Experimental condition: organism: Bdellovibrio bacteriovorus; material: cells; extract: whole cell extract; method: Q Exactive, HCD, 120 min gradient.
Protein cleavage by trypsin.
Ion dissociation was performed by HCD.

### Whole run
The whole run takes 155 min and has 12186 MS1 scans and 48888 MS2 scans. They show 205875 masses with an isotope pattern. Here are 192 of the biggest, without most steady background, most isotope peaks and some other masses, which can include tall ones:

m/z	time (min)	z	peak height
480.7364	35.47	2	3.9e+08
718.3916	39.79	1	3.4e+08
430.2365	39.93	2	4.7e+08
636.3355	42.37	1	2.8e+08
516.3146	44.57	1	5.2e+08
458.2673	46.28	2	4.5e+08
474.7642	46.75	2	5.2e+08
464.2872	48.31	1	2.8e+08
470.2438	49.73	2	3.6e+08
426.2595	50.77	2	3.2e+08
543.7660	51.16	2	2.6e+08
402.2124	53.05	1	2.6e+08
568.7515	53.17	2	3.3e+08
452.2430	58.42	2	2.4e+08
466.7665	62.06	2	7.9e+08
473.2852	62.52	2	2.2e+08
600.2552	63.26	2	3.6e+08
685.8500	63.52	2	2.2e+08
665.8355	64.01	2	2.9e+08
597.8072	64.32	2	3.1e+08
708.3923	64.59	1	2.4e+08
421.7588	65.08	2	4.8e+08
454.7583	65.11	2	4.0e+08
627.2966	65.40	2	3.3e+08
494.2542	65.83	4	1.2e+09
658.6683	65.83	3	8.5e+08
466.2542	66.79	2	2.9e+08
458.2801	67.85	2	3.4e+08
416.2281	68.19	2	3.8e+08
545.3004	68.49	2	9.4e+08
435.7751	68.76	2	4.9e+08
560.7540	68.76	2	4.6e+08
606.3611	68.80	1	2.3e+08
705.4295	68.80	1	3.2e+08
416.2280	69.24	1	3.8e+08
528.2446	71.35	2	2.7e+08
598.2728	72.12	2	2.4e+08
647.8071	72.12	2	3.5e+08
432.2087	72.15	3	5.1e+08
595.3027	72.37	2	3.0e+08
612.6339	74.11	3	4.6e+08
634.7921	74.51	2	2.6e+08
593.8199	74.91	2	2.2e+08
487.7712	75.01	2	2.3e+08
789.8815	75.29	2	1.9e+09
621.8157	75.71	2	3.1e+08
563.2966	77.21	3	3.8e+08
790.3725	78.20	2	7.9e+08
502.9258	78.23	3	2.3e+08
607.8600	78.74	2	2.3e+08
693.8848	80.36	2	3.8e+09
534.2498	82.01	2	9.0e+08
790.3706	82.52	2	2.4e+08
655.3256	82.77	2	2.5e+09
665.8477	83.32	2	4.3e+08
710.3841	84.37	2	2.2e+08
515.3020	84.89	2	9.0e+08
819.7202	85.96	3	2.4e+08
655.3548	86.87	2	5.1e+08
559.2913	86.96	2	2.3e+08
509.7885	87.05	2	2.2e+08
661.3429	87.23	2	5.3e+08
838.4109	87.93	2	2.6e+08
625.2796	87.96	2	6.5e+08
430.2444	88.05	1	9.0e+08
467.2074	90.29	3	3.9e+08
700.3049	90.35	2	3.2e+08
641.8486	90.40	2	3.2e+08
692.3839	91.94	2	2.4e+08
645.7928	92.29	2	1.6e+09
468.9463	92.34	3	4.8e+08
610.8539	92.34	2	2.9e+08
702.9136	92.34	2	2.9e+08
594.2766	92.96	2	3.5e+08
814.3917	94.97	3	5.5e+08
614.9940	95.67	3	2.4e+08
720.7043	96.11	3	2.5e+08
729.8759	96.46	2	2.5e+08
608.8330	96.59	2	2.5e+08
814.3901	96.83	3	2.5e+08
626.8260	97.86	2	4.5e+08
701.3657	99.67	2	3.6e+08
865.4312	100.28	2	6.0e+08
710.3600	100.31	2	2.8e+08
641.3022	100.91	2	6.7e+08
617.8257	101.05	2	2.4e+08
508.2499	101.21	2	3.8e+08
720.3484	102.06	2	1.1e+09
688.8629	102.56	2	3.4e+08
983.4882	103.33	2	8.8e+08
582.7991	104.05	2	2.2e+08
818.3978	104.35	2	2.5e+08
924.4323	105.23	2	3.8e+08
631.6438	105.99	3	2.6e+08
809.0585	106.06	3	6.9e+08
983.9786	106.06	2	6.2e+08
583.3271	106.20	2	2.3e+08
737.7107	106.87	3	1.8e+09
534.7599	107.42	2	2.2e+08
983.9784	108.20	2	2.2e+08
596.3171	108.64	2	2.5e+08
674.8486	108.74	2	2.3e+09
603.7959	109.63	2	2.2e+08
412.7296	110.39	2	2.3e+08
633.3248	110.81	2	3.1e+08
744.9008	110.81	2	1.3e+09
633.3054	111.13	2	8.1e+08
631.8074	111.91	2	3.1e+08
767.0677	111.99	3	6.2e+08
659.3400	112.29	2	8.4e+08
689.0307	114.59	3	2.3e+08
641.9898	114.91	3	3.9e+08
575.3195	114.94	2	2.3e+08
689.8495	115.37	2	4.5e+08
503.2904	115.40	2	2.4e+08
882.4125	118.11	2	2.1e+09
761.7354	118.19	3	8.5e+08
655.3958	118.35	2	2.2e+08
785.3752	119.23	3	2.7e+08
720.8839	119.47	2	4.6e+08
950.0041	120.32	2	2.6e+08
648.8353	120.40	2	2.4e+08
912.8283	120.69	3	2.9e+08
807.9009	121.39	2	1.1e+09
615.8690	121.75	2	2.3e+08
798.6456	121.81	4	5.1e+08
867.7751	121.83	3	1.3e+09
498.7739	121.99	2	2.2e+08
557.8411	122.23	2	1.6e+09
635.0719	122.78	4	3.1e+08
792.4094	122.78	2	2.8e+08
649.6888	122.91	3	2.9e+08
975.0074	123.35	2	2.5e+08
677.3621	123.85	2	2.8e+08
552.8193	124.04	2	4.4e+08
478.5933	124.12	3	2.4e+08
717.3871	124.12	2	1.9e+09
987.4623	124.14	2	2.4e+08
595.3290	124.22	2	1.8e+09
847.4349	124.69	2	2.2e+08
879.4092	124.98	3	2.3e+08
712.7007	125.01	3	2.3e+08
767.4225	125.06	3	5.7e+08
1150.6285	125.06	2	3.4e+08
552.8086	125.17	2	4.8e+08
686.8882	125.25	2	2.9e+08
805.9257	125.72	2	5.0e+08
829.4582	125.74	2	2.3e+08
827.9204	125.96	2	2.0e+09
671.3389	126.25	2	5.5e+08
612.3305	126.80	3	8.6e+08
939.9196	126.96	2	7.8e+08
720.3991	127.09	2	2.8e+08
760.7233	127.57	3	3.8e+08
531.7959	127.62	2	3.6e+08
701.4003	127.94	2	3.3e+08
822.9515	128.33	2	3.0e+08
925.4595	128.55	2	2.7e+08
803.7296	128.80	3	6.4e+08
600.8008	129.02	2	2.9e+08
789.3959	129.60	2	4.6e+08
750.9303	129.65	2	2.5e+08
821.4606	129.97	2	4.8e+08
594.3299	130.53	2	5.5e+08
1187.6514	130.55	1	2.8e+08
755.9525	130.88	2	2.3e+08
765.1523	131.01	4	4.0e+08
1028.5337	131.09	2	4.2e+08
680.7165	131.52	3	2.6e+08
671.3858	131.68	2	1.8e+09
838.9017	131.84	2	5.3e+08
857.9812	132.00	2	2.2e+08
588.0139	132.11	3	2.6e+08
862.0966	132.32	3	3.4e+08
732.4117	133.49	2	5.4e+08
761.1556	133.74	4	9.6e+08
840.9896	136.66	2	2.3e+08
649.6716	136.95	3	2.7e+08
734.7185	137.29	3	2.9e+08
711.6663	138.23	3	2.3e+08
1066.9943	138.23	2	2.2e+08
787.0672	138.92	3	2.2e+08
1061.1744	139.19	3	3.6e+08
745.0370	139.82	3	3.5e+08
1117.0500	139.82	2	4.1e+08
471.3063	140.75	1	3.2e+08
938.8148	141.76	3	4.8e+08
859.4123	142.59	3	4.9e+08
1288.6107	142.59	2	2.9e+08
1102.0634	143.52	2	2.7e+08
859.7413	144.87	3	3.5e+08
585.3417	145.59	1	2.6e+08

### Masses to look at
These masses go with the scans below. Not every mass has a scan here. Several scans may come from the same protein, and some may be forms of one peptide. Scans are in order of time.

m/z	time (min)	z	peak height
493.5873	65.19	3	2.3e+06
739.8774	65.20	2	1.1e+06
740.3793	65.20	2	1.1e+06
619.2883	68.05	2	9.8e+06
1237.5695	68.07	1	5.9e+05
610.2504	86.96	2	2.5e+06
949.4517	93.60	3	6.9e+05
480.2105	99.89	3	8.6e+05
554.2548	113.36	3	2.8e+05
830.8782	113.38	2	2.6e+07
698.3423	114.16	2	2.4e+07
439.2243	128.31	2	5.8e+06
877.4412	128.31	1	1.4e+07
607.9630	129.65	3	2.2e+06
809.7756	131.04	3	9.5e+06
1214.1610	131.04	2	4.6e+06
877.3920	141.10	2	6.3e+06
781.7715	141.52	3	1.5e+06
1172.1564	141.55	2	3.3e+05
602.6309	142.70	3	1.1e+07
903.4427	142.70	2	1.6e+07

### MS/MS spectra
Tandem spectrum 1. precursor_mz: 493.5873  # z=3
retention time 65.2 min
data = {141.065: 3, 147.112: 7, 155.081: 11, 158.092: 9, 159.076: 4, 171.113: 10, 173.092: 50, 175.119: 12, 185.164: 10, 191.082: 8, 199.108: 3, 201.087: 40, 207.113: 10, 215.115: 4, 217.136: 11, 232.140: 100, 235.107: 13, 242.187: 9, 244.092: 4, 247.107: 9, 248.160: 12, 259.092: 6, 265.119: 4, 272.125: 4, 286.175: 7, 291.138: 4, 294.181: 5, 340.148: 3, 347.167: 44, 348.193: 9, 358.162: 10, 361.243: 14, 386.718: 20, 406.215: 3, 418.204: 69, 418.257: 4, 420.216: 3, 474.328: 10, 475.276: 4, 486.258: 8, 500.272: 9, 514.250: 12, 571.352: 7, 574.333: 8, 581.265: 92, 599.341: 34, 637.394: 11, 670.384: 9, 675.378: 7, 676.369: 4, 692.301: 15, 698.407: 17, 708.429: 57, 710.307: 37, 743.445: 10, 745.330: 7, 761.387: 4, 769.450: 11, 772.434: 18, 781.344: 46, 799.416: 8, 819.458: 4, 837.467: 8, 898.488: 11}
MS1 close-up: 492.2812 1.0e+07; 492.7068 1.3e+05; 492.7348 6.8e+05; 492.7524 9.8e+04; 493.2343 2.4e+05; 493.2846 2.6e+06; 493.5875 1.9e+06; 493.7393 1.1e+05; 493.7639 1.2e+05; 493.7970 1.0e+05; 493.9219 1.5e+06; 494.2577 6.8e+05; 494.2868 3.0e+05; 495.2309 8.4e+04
Fragment matches: 158.092 = y1-NH3, 171.113 = internal VA, 173.092 = internal AE-CO, 175.119 = y1, 201.087 = internal AE, 207.113 = internal YA-CO, 215.115 = y2-NH3, 232.140 = y2, 235.107 = internal YA, 242.187 = b2, 244.092 = internal ADG, 259.092 = internal EE, 291.138 = y5(2+), 340.148 = internal EEV-H2O, 347.167 = y3, 358.162 = internal EEV, 418.204 = y4, 486.258 = internal KEEV, 500.272 = b4, 581.265 = y5, 599.341 = b5, 692.301 = y6-H2O, 698.407 = b6, 710.307 = y6, 769.450 = b7, 781.344 = y7, 898.488 = b8
Proposed sequence: LKEEVVAEYADGR
Match probability: 0.99
Other candidates: nothing close
Source protein: Signal peptide peptidase (sppA, Q6MP04)

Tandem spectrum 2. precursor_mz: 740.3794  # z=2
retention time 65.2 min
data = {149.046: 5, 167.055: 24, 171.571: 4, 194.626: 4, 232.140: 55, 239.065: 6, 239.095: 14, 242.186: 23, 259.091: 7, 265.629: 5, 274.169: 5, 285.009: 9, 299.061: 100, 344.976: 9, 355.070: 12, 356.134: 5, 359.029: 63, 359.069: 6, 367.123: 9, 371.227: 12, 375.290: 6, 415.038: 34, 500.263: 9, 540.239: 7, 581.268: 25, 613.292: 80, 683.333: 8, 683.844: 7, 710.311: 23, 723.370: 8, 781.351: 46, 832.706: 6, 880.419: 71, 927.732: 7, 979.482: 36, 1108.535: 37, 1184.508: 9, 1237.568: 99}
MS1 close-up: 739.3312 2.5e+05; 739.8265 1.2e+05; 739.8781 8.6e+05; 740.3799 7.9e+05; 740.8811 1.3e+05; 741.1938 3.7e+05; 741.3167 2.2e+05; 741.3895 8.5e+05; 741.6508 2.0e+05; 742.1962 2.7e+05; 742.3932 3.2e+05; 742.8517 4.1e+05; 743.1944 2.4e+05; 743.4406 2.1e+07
Fragment matches: 232.140 = y2, 242.186 = b2, 259.091 = internal EE, 371.227 = b3, 500.263 = b4, 581.268 = y5, 683.333 = y12(2+), 710.311 = y6, 781.351 = y7, 880.419 = y8, 979.482 = y9, 1108.535 = y10, 1237.568 = y11
Proposed sequence: LKEEVVAEYADGR selected as M+1
Match probability: 0.99
Other candidates: nothing close
Source protein: Signal peptide peptidase (sppA, Q6MP04)

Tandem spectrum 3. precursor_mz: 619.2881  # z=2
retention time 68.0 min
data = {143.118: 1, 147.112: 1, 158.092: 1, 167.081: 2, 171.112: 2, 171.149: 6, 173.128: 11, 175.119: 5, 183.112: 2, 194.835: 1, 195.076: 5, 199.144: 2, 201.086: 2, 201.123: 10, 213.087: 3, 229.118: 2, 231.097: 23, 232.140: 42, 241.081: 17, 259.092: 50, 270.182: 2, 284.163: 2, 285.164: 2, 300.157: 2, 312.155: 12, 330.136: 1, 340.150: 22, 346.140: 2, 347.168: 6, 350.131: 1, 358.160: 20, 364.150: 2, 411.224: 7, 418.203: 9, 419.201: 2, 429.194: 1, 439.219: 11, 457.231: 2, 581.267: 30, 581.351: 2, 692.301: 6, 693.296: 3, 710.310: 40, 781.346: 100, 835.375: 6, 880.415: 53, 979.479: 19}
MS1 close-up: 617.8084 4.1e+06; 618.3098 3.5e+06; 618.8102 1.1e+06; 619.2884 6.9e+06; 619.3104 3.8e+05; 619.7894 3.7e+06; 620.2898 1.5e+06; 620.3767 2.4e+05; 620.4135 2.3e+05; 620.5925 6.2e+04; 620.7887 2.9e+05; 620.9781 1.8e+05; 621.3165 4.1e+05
Against scan 1, this peptide measures about 241.18 Da lighter. Recurring here: scan 1's y1, y2, y3, y4, y5, y6 and y7. Shifted by that mass: that scan's b4 to 259.092 (b2 here), b5 to 358.160 (b3 here), b6 to 457.231 (b4 here).
Fragment matches: 143.118 = internal VA-CO, 158.092 = y1-NH3, 171.112 = internal VA, 171.149 = internal VV-CO, 175.119 = y1, 199.144 = internal VV, 201.086 = internal AE, 201.123 = internal EV-CO, 229.118 = internal EV, 231.097 = a2, 232.140 = y2, 241.081 = b2-H2O, 259.092 = b2, 270.182 = internal VVA, 300.157 = internal VAE, 340.150 = b3-H2O, 346.140 = internal AEY-H2O, 347.168 = y3, 350.131 = internal YAD, 358.160 = b3, 364.150 = internal AEY, 418.203 = y4, 439.219 = b4-H2O, 457.231 = b4, 581.267 = y5, 692.301 = y6-H2O, 710.310 = y6, 781.346 = y7, 880.415 = y8, 979.479 = y9
Proposed sequence: EEVVAEYADGR
Match probability: 0.99
Other candidates: nothing close
Source protein: Signal peptide peptidase (sppA, Q6MP04)

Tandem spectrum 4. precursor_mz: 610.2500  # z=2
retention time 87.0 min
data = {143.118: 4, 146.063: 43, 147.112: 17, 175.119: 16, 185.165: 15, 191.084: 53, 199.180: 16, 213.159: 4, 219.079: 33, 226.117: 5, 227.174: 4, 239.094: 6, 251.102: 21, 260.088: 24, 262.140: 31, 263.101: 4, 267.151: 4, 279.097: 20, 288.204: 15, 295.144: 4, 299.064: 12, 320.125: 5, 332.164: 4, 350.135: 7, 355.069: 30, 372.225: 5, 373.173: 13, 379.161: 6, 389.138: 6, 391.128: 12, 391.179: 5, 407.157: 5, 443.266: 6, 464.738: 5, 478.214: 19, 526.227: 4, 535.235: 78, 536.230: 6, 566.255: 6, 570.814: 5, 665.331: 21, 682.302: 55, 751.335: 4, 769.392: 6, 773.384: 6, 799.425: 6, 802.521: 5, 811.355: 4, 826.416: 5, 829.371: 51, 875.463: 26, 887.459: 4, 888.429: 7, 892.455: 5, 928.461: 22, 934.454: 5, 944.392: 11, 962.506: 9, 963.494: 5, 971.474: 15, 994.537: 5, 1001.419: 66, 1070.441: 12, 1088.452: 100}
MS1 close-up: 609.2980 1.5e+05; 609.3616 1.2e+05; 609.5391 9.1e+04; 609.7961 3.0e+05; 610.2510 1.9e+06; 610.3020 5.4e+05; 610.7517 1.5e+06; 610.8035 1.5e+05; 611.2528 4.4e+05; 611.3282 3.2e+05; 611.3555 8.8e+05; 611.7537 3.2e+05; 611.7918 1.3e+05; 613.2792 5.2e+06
Fragment matches: 147.112 = y1, 191.084 = a2, 219.079 = b2, 260.088 = internal SGD, 262.140 = y2, 263.101 = internal DF, 267.151 = internal FF-CO, 295.144 = internal FF, 320.125 = internal GDF, 373.173 = y3-H2O, 391.128 = b4, 391.179 = y3, 407.157 = internal SGDF, 478.214 = y4, 535.235 = y5, 682.302 = y6, 811.355 = y7-H2O, 829.371 = y7, 944.392 = y8, 1001.419 = y9, 1070.441 = y10-H2O, 1088.452 = y10
Proposed sequence: MSGDFFGSEDK
Match probability: 0.99
Other candidates: nothing close
Source protein: Signal peptide peptidase (sppA, Q6MP04)

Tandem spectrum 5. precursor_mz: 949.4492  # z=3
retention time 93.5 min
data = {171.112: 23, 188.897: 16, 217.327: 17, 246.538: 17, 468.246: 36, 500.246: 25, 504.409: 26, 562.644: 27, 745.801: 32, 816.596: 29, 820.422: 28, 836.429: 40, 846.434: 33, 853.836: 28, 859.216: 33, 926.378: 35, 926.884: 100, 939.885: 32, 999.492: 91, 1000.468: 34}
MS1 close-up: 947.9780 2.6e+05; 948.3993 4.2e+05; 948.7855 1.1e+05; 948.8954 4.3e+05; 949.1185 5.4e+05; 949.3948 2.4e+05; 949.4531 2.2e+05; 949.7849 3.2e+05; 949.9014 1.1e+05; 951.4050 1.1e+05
Fragment matches: nothing assigned
Proposed sequence: unassigned

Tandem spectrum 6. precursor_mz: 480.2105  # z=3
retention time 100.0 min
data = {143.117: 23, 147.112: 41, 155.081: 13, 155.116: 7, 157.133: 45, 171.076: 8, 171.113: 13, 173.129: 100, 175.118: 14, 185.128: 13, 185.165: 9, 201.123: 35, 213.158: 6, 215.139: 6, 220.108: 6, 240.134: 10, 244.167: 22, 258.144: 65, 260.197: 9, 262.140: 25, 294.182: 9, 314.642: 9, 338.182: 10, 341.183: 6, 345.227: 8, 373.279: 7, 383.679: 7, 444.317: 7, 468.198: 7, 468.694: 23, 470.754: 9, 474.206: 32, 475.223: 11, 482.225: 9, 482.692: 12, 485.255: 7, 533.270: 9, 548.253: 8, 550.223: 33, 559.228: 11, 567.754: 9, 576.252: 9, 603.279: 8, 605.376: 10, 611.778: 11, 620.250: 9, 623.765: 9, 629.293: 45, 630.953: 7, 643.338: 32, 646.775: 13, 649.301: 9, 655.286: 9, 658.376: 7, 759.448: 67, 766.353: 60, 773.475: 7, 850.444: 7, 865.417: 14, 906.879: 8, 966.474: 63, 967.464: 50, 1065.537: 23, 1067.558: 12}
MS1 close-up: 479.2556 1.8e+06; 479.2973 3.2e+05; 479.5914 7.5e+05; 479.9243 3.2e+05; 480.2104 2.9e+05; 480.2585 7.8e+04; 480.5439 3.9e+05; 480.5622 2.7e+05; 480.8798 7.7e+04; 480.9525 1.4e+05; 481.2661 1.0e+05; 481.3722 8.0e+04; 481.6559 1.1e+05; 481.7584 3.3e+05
Fragment matches: nothing assigned
Proposed sequence: unknown

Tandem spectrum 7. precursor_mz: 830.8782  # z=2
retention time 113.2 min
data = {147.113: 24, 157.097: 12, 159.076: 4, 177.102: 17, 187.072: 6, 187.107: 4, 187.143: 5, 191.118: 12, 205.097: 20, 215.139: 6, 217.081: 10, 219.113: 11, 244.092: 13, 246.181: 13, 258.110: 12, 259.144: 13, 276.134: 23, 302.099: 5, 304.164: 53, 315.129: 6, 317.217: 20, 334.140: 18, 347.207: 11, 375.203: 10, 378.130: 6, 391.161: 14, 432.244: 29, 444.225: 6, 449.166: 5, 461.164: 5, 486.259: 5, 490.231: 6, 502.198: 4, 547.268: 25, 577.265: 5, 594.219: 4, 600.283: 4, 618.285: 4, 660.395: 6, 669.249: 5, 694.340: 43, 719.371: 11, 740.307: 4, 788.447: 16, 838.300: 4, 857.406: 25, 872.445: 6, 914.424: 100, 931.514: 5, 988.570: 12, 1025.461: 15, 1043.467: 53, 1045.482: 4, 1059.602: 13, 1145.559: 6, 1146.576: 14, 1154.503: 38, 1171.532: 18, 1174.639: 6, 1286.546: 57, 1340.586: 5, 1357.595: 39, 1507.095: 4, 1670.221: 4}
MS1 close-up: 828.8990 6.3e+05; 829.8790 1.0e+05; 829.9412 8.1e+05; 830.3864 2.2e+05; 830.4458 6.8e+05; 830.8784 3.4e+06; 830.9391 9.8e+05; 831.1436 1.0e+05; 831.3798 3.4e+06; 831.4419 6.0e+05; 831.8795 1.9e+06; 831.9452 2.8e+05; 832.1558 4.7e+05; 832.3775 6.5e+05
Fragment matches: 147.113 = y1, 157.097 = b2, 159.076 = internal AD-CO, 177.102 = internal GF-CO, 187.072 = internal AD, 191.118 = internal FA-CO, 205.097 = internal GF, 219.113 = internal FA, 244.092 = internal DQ, 246.181 = y2, 258.110 = internal QE, 276.134 = internal GFA, 302.099 = internal DDA, 304.164 = b3, 315.129 = internal ADQ, 317.217 = y3, 334.140 = internal FAD, 347.207 = a4, 375.203 = b4, 378.130 = internal FDD, 391.161 = internal GFAD, 432.244 = y4, 449.166 = internal FDDA, 490.231 = b5, 547.268 = y5, 577.265 = y10-H2O(2+), 600.283 = b6-H2O, 618.285 = b6, 694.340 = y6, 857.406 = y7, 914.424 = y8, 1025.461 = y9-H2O, 1043.467 = y9, 1154.503 = y10-NH3, 1171.532 = y10, 1286.546 = y11, 1357.595 = y12
Proposed sequence: VGFADQEGYFDDAVK
Match probability: 0.99
Other candidates: nothing close
Source protein: Signal peptide peptidase (sppA, Q6MP04)

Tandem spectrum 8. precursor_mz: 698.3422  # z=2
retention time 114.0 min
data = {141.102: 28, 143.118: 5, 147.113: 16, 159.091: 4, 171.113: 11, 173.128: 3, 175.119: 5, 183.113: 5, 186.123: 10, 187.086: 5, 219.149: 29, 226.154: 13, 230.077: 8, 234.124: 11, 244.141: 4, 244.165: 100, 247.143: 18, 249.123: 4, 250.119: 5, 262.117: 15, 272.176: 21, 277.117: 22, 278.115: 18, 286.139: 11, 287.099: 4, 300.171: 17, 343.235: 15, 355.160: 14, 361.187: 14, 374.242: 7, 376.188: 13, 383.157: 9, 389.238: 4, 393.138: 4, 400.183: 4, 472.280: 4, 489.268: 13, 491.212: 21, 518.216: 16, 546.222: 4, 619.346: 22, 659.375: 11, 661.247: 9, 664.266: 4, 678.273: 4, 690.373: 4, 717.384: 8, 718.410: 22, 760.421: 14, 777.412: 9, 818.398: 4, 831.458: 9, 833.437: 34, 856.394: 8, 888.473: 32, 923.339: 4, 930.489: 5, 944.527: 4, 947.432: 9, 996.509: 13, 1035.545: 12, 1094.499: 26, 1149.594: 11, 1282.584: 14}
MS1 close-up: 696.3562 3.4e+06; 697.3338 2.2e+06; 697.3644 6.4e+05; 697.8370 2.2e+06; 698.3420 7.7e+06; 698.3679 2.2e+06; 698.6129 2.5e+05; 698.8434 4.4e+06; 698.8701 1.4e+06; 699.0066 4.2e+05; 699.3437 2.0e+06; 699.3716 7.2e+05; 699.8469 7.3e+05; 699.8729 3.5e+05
Fragment matches: 143.118 = a2, 147.113 = y1, 171.113 = b2, 226.154 = y2-H2O, 244.165 = y2, 286.139 = b3, 287.099 = internal GDN, 343.235 = y3, 376.188 = internal VFE, 383.157 = b4-NH3, 393.138 = internal DNY, 400.183 = b4, 472.280 = y4, 491.212 = internal DVFE, 546.222 = b5-NH3, 619.346 = y5, 661.247 = b6-NH3, 678.273 = b6, 718.410 = y6, 833.437 = y7, 996.509 = y8, 1282.584 = y11
Proposed sequence: LGDNYDVFEVPK
Match probability: 0.99
Other candidates: nothing close
Source protein: Signal peptide peptidase (sppA, Q6MP04)
Probable second peptide in the scan: VFNFGATGIDNIK, 2+, precursor 698.37. Ions: 247.143 = b2, 361.187 = b3, 374.242 = y3, 489.268 = y4, 659.375 = y6, 760.421 = y7, 831.458 = y8, 888.473 = y9, 1035.545 = y10, 1149.594 = y11

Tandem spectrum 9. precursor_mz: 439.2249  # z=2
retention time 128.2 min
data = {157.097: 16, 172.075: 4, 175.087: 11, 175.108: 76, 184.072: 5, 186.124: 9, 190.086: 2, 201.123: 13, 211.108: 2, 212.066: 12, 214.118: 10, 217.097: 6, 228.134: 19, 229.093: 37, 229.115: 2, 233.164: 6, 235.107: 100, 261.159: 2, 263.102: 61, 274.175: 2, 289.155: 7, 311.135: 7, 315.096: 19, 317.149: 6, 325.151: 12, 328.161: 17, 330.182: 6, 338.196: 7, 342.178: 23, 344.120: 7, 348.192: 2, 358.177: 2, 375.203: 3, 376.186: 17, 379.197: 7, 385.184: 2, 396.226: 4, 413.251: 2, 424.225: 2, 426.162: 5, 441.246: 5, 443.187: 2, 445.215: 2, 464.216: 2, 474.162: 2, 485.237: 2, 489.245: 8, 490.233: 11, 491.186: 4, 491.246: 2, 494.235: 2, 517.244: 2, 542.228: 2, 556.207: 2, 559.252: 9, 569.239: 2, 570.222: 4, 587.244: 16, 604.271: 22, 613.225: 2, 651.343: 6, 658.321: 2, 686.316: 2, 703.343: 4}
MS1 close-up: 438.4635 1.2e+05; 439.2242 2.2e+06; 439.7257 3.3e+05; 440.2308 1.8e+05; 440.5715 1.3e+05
Fragment matches: 157.097 = y2-H2O, 175.108 = y2, 186.124 = internal NV-CO, 214.118 = internal NV, 228.134 = internal IN, 229.093 = internal NN, 233.164 = internal FI-CO, 235.107 = a2, 261.159 = internal FI, 263.102 = b2, 274.175 = y3, 328.161 = internal NNV, 342.178 = internal INN, 348.192 = a3, 358.177 = b3-H2O, 375.203 = internal FIN, 376.186 = b3, 385.184 = internal NNVG, 441.246 = internal INNV, 485.237 = y5-NH3, 489.245 = internal FINN, 490.233 = b4, 587.244 = b5-NH3, 604.271 = b5, 686.316 = b6-NH3, 703.343 = b6
Proposed sequence: DFINNVGV
Match probability: 0.99
Other candidates: nothing close
Source protein: ATP synthase subunit b (atpF, Q6MGM3)

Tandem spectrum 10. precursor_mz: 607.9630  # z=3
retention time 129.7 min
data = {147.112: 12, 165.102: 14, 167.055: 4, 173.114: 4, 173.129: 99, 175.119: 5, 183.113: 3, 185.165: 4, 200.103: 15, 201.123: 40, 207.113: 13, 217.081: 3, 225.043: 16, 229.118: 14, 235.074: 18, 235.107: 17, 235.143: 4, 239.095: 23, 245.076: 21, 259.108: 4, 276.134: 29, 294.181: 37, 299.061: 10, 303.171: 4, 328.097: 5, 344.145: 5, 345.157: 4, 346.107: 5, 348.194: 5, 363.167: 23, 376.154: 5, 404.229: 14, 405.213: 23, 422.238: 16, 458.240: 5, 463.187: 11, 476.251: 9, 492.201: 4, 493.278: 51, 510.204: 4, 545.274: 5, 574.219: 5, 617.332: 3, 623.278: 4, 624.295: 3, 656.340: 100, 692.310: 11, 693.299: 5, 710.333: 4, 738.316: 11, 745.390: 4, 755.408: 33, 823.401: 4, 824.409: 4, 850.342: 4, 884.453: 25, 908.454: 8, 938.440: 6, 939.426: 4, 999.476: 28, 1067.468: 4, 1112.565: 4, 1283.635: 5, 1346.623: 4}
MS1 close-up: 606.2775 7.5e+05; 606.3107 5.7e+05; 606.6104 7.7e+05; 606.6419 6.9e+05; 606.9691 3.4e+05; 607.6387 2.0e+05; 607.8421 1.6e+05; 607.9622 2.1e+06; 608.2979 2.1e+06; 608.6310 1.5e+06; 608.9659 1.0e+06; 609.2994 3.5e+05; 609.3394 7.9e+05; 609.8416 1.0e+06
Fragment matches: 147.112 = y1, 173.129 = a2, 183.113 = b2-H2O, 200.103 = internal AQ, 201.123 = b2, 207.113 = internal YA-CO, 217.081 = internal DE-CO, 229.118 = internal ID, 235.074 = internal SM(+15.99), 235.107 = internal YA, 245.076 = internal DE, 276.134 = internal FQ, 294.181 = y2, 344.145 = internal DEV, 345.157 = internal FQS-H2O, 348.194 = b3, 363.167 = internal FQS, 376.154 = internal M(+15.99)ID, 404.229 = y3-H2O, 405.213 = y3-NH3, 422.238 = y3, 458.240 = b4-H2O, 463.187 = internal SM(+15.99)ID, 476.251 = b4, 493.278 = y4, 510.204 = internal FQSM(+15.99), 545.274 = b5-H2O, 656.340 = y5, 692.310 = b6-H2O, 693.299 = b6-NH3, 755.408 = y6, 823.401 = b7, 884.453 = y7, 938.440 = b8, 999.476 = y8, 1067.468 = b9, 1112.565 = y9, 1346.623 = y11
Proposed sequence: SLFQSM(+15.99)IDEVYAQFK
Match probability: 0.99
Other candidates: nothing close
Source protein: Signal peptide peptidase (sppA, Q6MP04)

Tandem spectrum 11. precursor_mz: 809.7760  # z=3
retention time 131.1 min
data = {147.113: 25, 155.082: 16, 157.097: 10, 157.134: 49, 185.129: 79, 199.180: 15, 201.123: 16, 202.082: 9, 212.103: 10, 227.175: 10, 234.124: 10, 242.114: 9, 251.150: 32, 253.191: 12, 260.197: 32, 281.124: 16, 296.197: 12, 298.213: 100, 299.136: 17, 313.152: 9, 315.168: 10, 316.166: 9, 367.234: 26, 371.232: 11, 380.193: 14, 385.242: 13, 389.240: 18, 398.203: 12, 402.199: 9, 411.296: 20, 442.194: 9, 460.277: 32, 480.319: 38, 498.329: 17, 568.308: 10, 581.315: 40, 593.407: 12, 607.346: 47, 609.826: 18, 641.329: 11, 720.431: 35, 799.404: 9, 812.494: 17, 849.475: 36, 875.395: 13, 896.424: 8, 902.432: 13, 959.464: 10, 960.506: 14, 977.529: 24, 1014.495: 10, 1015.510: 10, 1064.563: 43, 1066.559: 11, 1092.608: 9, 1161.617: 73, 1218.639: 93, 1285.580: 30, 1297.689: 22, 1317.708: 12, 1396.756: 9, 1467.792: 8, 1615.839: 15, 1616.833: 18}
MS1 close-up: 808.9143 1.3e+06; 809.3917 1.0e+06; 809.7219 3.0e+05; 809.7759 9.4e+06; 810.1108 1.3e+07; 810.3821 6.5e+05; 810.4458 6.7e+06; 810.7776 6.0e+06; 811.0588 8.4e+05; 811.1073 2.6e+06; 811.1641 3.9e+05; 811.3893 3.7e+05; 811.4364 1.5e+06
Fragment matches: 147.113 = y1, 155.082 = internal PG, 157.097 = internal VG, 157.134 = a2, 185.129 = b2, 199.180 = internal IL-CO, 201.123 = internal IS, 202.082 = internal NS, 212.103 = internal PGG, 227.175 = internal IL, 242.114 = internal SPG, 260.197 = y2, 281.124 = internal NSP-H2O, 298.213 = b3, 299.136 = internal NSP, 313.152 = internal PSQ, 315.168 = internal SIN, 371.232 = y3-H2O, 389.240 = y3, 398.203 = internal PGGSV, 402.199 = internal SINS, 411.296 = b4, 442.194 = internal PSQE, 460.277 = y4, 480.319 = b5-H2O, 498.329 = b5, 581.315 = y10(2+), 593.407 = b6-H2O, 607.346 = y5, 609.826 = y11(2+), 720.431 = y6, 812.494 = b8, 849.475 = y7, 960.506 = y8-NH3, 977.529 = y8, 1064.563 = y9, 1092.608 = b12-H2O, 1161.617 = y10, 1218.639 = y11, 1317.708 = y12, 1615.839 = y16, 1616.833 = y16 isotope
Proposed sequence: AILISINSPGGSVGPSQELFAEIK
Match probability: 0.98
Other candidates: nothing close
Source protein: Signal peptide peptidase (sppA, Q6MP04)
Probable second peptide in the scan: LHPFAPTAQAVGLIEMIHDLEK, 3+, precursor 810.77. Ions: 251.150 = b2, 641.329 = y5, 1014.495 = y8, 1297.689 = y11, 1396.756 = y12, 1467.792 = y13

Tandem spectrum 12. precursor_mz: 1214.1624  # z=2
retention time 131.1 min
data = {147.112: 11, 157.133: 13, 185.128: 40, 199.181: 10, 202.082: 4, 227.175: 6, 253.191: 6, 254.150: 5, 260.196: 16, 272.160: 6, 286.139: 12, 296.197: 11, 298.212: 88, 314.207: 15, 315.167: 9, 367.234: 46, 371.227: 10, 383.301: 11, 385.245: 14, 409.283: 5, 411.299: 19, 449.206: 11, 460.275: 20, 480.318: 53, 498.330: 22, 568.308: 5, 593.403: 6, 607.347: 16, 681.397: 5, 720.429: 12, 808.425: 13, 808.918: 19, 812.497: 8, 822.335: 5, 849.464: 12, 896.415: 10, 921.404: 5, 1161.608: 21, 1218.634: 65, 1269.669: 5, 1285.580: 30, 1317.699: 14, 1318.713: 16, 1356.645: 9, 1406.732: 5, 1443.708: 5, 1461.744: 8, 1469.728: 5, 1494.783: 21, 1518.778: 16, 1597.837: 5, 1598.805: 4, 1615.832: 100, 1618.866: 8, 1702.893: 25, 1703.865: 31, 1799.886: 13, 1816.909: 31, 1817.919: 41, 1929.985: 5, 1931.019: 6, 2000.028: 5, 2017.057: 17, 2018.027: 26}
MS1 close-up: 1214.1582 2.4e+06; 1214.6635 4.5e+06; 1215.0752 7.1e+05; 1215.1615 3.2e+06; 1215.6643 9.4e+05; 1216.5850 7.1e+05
Same neutral mass as scan 11, in a different charge state and at about the same time. Shared peaks include that scan's y4, y5, y6, y7, y10, y11, y12 and y16.
Fragment matches: 147.112 = y1, 157.133 = a2, 185.128 = b2, 199.181 = internal IL-CO, 202.082 = internal NS, 227.175 = internal IL, 254.150 = internal VGP, 260.196 = y2, 296.197 = internal LIS-H2O, 298.212 = b3, 314.207 = internal LIS, 315.167 = internal SIN, 371.227 = y3-H2O, 383.301 = a4, 411.299 = b4, 460.275 = y4, 480.318 = b5-H2O, 498.330 = b5, 593.403 = b6-H2O, 607.347 = y5, 720.429 = y6, 808.425 = y16(2+), 812.497 = b8, 849.464 = y7, 1161.608 = y10, 1218.634 = y11, 1317.699 = y12, 1318.713 = y12 isotope, 1461.744 = y14, 1518.778 = y15, 1597.837 = y16-H2O, 1598.805 = y16-NH3, 1615.832 = y16, 1702.893 = y17, 1799.886 = y18-NH3, 1816.909 = y18, 1817.919 = y18 isotope, 1929.985 = y19, 2000.028 = y20-NH3, 2017.057 = y20
Proposed sequence: AILISINSPGGSVGPSQELFAEIK
Match probability: 0.98
Other candidates: nothing close
Source protein: Signal peptide peptidase (sppA, Q6MP04)

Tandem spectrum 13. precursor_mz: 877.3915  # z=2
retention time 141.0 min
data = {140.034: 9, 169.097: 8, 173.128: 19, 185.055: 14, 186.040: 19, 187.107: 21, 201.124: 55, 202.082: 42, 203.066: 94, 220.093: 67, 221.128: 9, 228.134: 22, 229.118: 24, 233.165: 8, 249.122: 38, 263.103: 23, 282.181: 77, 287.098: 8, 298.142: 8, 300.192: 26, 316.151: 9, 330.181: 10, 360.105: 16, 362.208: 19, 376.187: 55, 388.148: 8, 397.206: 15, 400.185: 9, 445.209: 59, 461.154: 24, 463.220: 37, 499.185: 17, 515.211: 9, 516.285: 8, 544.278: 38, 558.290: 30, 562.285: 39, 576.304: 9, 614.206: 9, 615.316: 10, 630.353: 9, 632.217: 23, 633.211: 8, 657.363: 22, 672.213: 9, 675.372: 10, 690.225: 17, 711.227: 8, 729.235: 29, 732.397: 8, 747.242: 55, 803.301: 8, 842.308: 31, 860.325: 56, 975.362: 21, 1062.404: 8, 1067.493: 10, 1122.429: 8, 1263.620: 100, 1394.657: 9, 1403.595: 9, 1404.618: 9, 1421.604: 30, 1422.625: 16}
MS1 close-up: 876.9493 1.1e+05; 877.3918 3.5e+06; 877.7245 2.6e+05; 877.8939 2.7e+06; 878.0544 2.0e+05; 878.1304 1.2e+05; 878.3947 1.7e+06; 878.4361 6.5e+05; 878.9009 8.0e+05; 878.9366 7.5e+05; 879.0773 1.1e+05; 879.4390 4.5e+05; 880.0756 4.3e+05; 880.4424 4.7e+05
Fragment matches: 169.097 = b2-H2O, 187.107 = b2, 202.082 = y2-H2O, 203.066 = y2-NH3, 220.093 = y2, 228.134 = internal LGG, 282.181 = b3-H2O, 287.098 = internal GGGD, 300.192 = b3, 316.151 = y3-NH3, 360.105 = internal EDD, 376.187 = internal IFD, 461.154 = internal DTED, 463.220 = internal SIFD, 544.278 = b5-H2O, 562.285 = b5, 657.363 = b6-H2O, 675.372 = b6, 732.397 = b7, 1403.595 = b14-H2O, 1421.604 = b14
Proposed sequence: VSIFDLGGGDTEDDLNS
Match probability: 0.90
Other candidates: nothing close
Source protein: Signal peptide peptidase (sppA, Q6MP04)

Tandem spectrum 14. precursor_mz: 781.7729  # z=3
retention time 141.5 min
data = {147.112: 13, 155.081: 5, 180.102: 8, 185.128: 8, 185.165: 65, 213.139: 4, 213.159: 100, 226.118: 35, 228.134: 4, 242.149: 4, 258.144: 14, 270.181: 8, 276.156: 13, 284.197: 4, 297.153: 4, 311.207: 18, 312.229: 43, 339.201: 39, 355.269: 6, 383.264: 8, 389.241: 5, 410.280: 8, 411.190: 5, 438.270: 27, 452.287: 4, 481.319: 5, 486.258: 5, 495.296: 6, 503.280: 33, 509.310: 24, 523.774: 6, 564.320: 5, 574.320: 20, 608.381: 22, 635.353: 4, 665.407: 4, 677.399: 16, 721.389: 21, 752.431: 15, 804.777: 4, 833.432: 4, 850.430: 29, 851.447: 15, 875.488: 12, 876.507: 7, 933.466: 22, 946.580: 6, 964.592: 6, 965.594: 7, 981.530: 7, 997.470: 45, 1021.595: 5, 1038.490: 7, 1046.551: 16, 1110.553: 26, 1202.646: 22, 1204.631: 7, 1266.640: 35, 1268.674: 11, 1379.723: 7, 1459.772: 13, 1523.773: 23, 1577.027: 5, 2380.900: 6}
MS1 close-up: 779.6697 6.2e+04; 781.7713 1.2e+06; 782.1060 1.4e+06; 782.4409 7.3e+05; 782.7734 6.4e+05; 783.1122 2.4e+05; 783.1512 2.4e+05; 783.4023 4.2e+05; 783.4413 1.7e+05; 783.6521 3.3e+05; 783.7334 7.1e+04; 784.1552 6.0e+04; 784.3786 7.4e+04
Fragment matches: 147.112 = y1, 155.081 = internal PG, 185.128 = internal AL, 185.165 = a2, 213.159 = b2, 226.118 = internal APG, 228.134 = internal NL, 242.149 = internal GAL, 258.144 = y2-H2O, 270.181 = internal VVA, 276.156 = y2, 284.197 = internal ALV, 297.153 = internal APGA, 312.229 = b3, 339.201 = internal PGAL, 355.269 = a4, 383.264 = b4, 389.241 = y3, 438.270 = internal PGALV, 486.258 = y4-NH3, 495.296 = internal PGALVG, 503.280 = y4, 574.320 = y5, 608.381 = b7, 721.389 = y6, 850.430 = y7, 933.466 = y8-CH4SO, 946.580 = b11-H2O, 964.592 = b11, 965.594 = b11 isotope, 997.470 = y8, 1046.551 = y9-CH4SO, 1110.553 = y9, 1202.646 = y11-CH4SO, 1266.640 = y11, 1379.723 = y12, 1459.772 = y14-CH4SO, 1523.773 = y14
Proposed sequence: IVVAPGALVGSIGVIM(+15.99)EFANLEK
Match probability: 0.98
Other candidates: nothing close
Source protein: Signal peptide peptidase (sppA, Q6MP04)

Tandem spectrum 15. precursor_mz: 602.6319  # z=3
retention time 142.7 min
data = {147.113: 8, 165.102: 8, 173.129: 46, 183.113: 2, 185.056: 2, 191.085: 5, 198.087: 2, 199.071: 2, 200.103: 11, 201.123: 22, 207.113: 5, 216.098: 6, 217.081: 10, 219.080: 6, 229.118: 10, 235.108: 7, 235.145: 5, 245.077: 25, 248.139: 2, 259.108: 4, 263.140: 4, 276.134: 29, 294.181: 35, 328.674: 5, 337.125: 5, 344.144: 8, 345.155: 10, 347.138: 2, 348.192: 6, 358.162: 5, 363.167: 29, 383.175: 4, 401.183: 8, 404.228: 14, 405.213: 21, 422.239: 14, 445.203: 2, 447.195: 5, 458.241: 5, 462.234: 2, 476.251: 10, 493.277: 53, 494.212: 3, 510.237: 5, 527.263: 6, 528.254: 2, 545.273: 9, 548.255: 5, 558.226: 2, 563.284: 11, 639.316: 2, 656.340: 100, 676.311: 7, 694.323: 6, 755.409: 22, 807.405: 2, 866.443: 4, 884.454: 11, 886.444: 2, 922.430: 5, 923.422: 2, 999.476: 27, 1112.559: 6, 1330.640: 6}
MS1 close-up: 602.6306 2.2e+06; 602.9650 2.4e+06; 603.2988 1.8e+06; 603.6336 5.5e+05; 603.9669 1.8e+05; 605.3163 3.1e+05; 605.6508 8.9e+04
Against scan 10, this peptide measures about 15.99 Da lighter. Recurring here: scan 10's y2, y3, y4, y5, y6, y7, y8 and y9. Shifted by that mass: scan 10's b7 to 807.405, b8 to 922.430, y11 to 1330.640.
Fragment matches: 147.113 = y1, 173.129 = a2, 183.113 = b2-H2O, 191.085 = internal SM-CO, 198.087 = internal QS-H2O, 200.103 = internal AQ, 201.123 = b2, 207.113 = internal YA-CO, 216.098 = internal QS, 217.081 = internal DE-CO, 219.080 = internal SM, 229.118 = internal ID, 235.108 = internal YA, 235.145 = internal VY-CO, 245.077 = internal DE, 248.139 = internal FQ-CO, 263.140 = internal VY, 276.134 = internal FQ, 294.181 = y2, 328.674 = y5(2+), 344.144 = internal DEV, 345.155 = internal FQS-H2O, 347.138 = internal QSM, 348.192 = b3, 358.162 = internal IDE, 363.167 = internal FQS, 404.228 = y3-H2O, 405.213 = y3-NH3, 422.239 = y3, 458.241 = b4-H2O, 462.234 = internal VYAQ, 476.251 = b4, 493.277 = y4, 510.237 = internal YAQF, 545.273 = b5-H2O, 563.284 = b5, 639.316 = y5-NH3, 656.340 = y5, 676.311 = b6-H2O, 694.323 = b6, 755.409 = y6, 807.405 = b7, 866.443 = y7-H2O, 884.454 = y7, 922.430 = b8, 999.476 = y8, 1112.559 = y9, 1330.640 = y11
Proposed sequence: SLFQSMIDEVYAQFK
Match probability: 0.99
Other candidates: nothing close
Source protein: Signal peptide peptidase (sppA, Q6MP04)

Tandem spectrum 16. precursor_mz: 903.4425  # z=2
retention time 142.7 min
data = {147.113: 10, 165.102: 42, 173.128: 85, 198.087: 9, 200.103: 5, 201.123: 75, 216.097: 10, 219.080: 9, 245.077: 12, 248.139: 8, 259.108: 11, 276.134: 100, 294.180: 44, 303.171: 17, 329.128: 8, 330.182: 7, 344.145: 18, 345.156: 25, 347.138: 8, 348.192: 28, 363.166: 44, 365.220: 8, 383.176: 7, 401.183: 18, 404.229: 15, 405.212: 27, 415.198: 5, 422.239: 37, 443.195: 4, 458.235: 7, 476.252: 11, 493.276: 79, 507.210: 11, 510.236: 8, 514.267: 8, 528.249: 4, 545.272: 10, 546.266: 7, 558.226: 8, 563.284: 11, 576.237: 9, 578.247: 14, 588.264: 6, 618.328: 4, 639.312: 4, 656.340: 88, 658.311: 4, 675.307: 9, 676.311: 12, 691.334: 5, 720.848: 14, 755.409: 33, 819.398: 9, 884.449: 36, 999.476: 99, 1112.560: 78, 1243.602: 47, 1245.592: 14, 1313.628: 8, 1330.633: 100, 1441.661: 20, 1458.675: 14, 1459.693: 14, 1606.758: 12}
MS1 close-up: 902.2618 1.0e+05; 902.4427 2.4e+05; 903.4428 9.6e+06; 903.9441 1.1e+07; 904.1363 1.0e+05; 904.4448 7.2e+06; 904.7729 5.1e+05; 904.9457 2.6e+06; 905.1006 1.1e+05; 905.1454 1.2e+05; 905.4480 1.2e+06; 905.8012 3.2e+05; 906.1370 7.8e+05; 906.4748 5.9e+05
Same neutral mass as scan 15, in a different charge state and at about the same time. The peaks in common include that scan's y3, y4, y5, y6, y7, y8, y9 and y11.
Fragment matches: 147.113 = y1, 173.128 = a2, 198.087 = internal QS-H2O, 200.103 = internal AQ, 201.123 = b2, 216.097 = internal QS, 219.080 = internal SM, 245.077 = internal DE, 248.139 = internal FQ-CO, 276.134 = internal FQ, 294.180 = y2, 329.128 = internal QSM-H2O, 330.182 = b3-H2O, 344.145 = internal DEV, 345.156 = internal FQS-H2O, 347.138 = internal QSM, 348.192 = b3, 363.166 = internal FQS, 404.229 = y3-H2O, 405.212 = y3-NH3, 422.239 = y3, 458.235 = b4-H2O, 476.252 = b4, 493.276 = y4, 507.210 = internal DEVY, 510.236 = internal YAQF, 545.272 = b5-H2O, 563.284 = b5, 639.312 = y5-NH3, 656.340 = y5, 676.311 = b6-H2O, 720.848 = y12-H2O(2+), 755.409 = y6, 884.449 = y7, 999.476 = y8, 1112.560 = y9, 1243.602 = y10, 1330.633 = y11, 1441.661 = y12-NH3
Proposed sequence: SLFQSMIDEVYAQFK
Match probability: 0.99
Other candidates: nothing close
Source protein: Signal peptide peptidase (sppA, Q6MP04)

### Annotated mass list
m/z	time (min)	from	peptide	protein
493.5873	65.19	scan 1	LKEEVVAEYADGR	sppA
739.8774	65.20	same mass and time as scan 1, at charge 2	LKEEVVAEYADGR	sppA
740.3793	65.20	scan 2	LKEEVVAEYADGR selected as M+1	sppA
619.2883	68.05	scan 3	EEVVAEYADGR	sppA
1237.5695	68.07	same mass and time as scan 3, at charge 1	EEVVAEYADGR	sppA
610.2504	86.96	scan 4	MSGDFFGSEDK	sppA
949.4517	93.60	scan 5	unknown	-
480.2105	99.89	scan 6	unknown	-
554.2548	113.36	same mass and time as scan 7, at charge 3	VGFADQEGYFDDAVK	sppA
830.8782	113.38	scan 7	VGFADQEGYFDDAVK	sppA
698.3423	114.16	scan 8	LGDNYDVFEVPK	sppA
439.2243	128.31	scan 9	DFINNVGV	atpF
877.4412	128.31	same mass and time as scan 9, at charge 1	DFINNVGV	atpF
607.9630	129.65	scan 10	SLFQSM(+15.99)IDEVYAQFK	sppA
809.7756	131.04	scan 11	AILISINSPGGSVGPSQELFAEIK	sppA
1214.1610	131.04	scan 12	AILISINSPGGSVGPSQELFAEIK	sppA
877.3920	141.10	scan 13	VSIFDLGGGDTEDDLNS	sppA
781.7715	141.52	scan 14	IVVAPGALVGSIGVIM(+15.99)EFANLEK	sppA
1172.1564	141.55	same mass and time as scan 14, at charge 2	IVVAPGALVGSIGVIM(+15.99)EFANLEK	sppA
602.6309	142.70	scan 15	SLFQSMIDEVYAQFK	sppA
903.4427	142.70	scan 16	SLFQSMIDEVYAQFK	sppA

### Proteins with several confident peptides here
- Scans 1, 2, 3, 4, 7, 8, 10, 11, 12, 13, 14, 15 and 16: 9 peptides of Signal peptide peptidase (sppA, Q6MP04). These scans cover residues 25-35, 73-96, 128-150, 183-197, 206-218, 228-242, 250-261 and 264-280 of its 322 residues.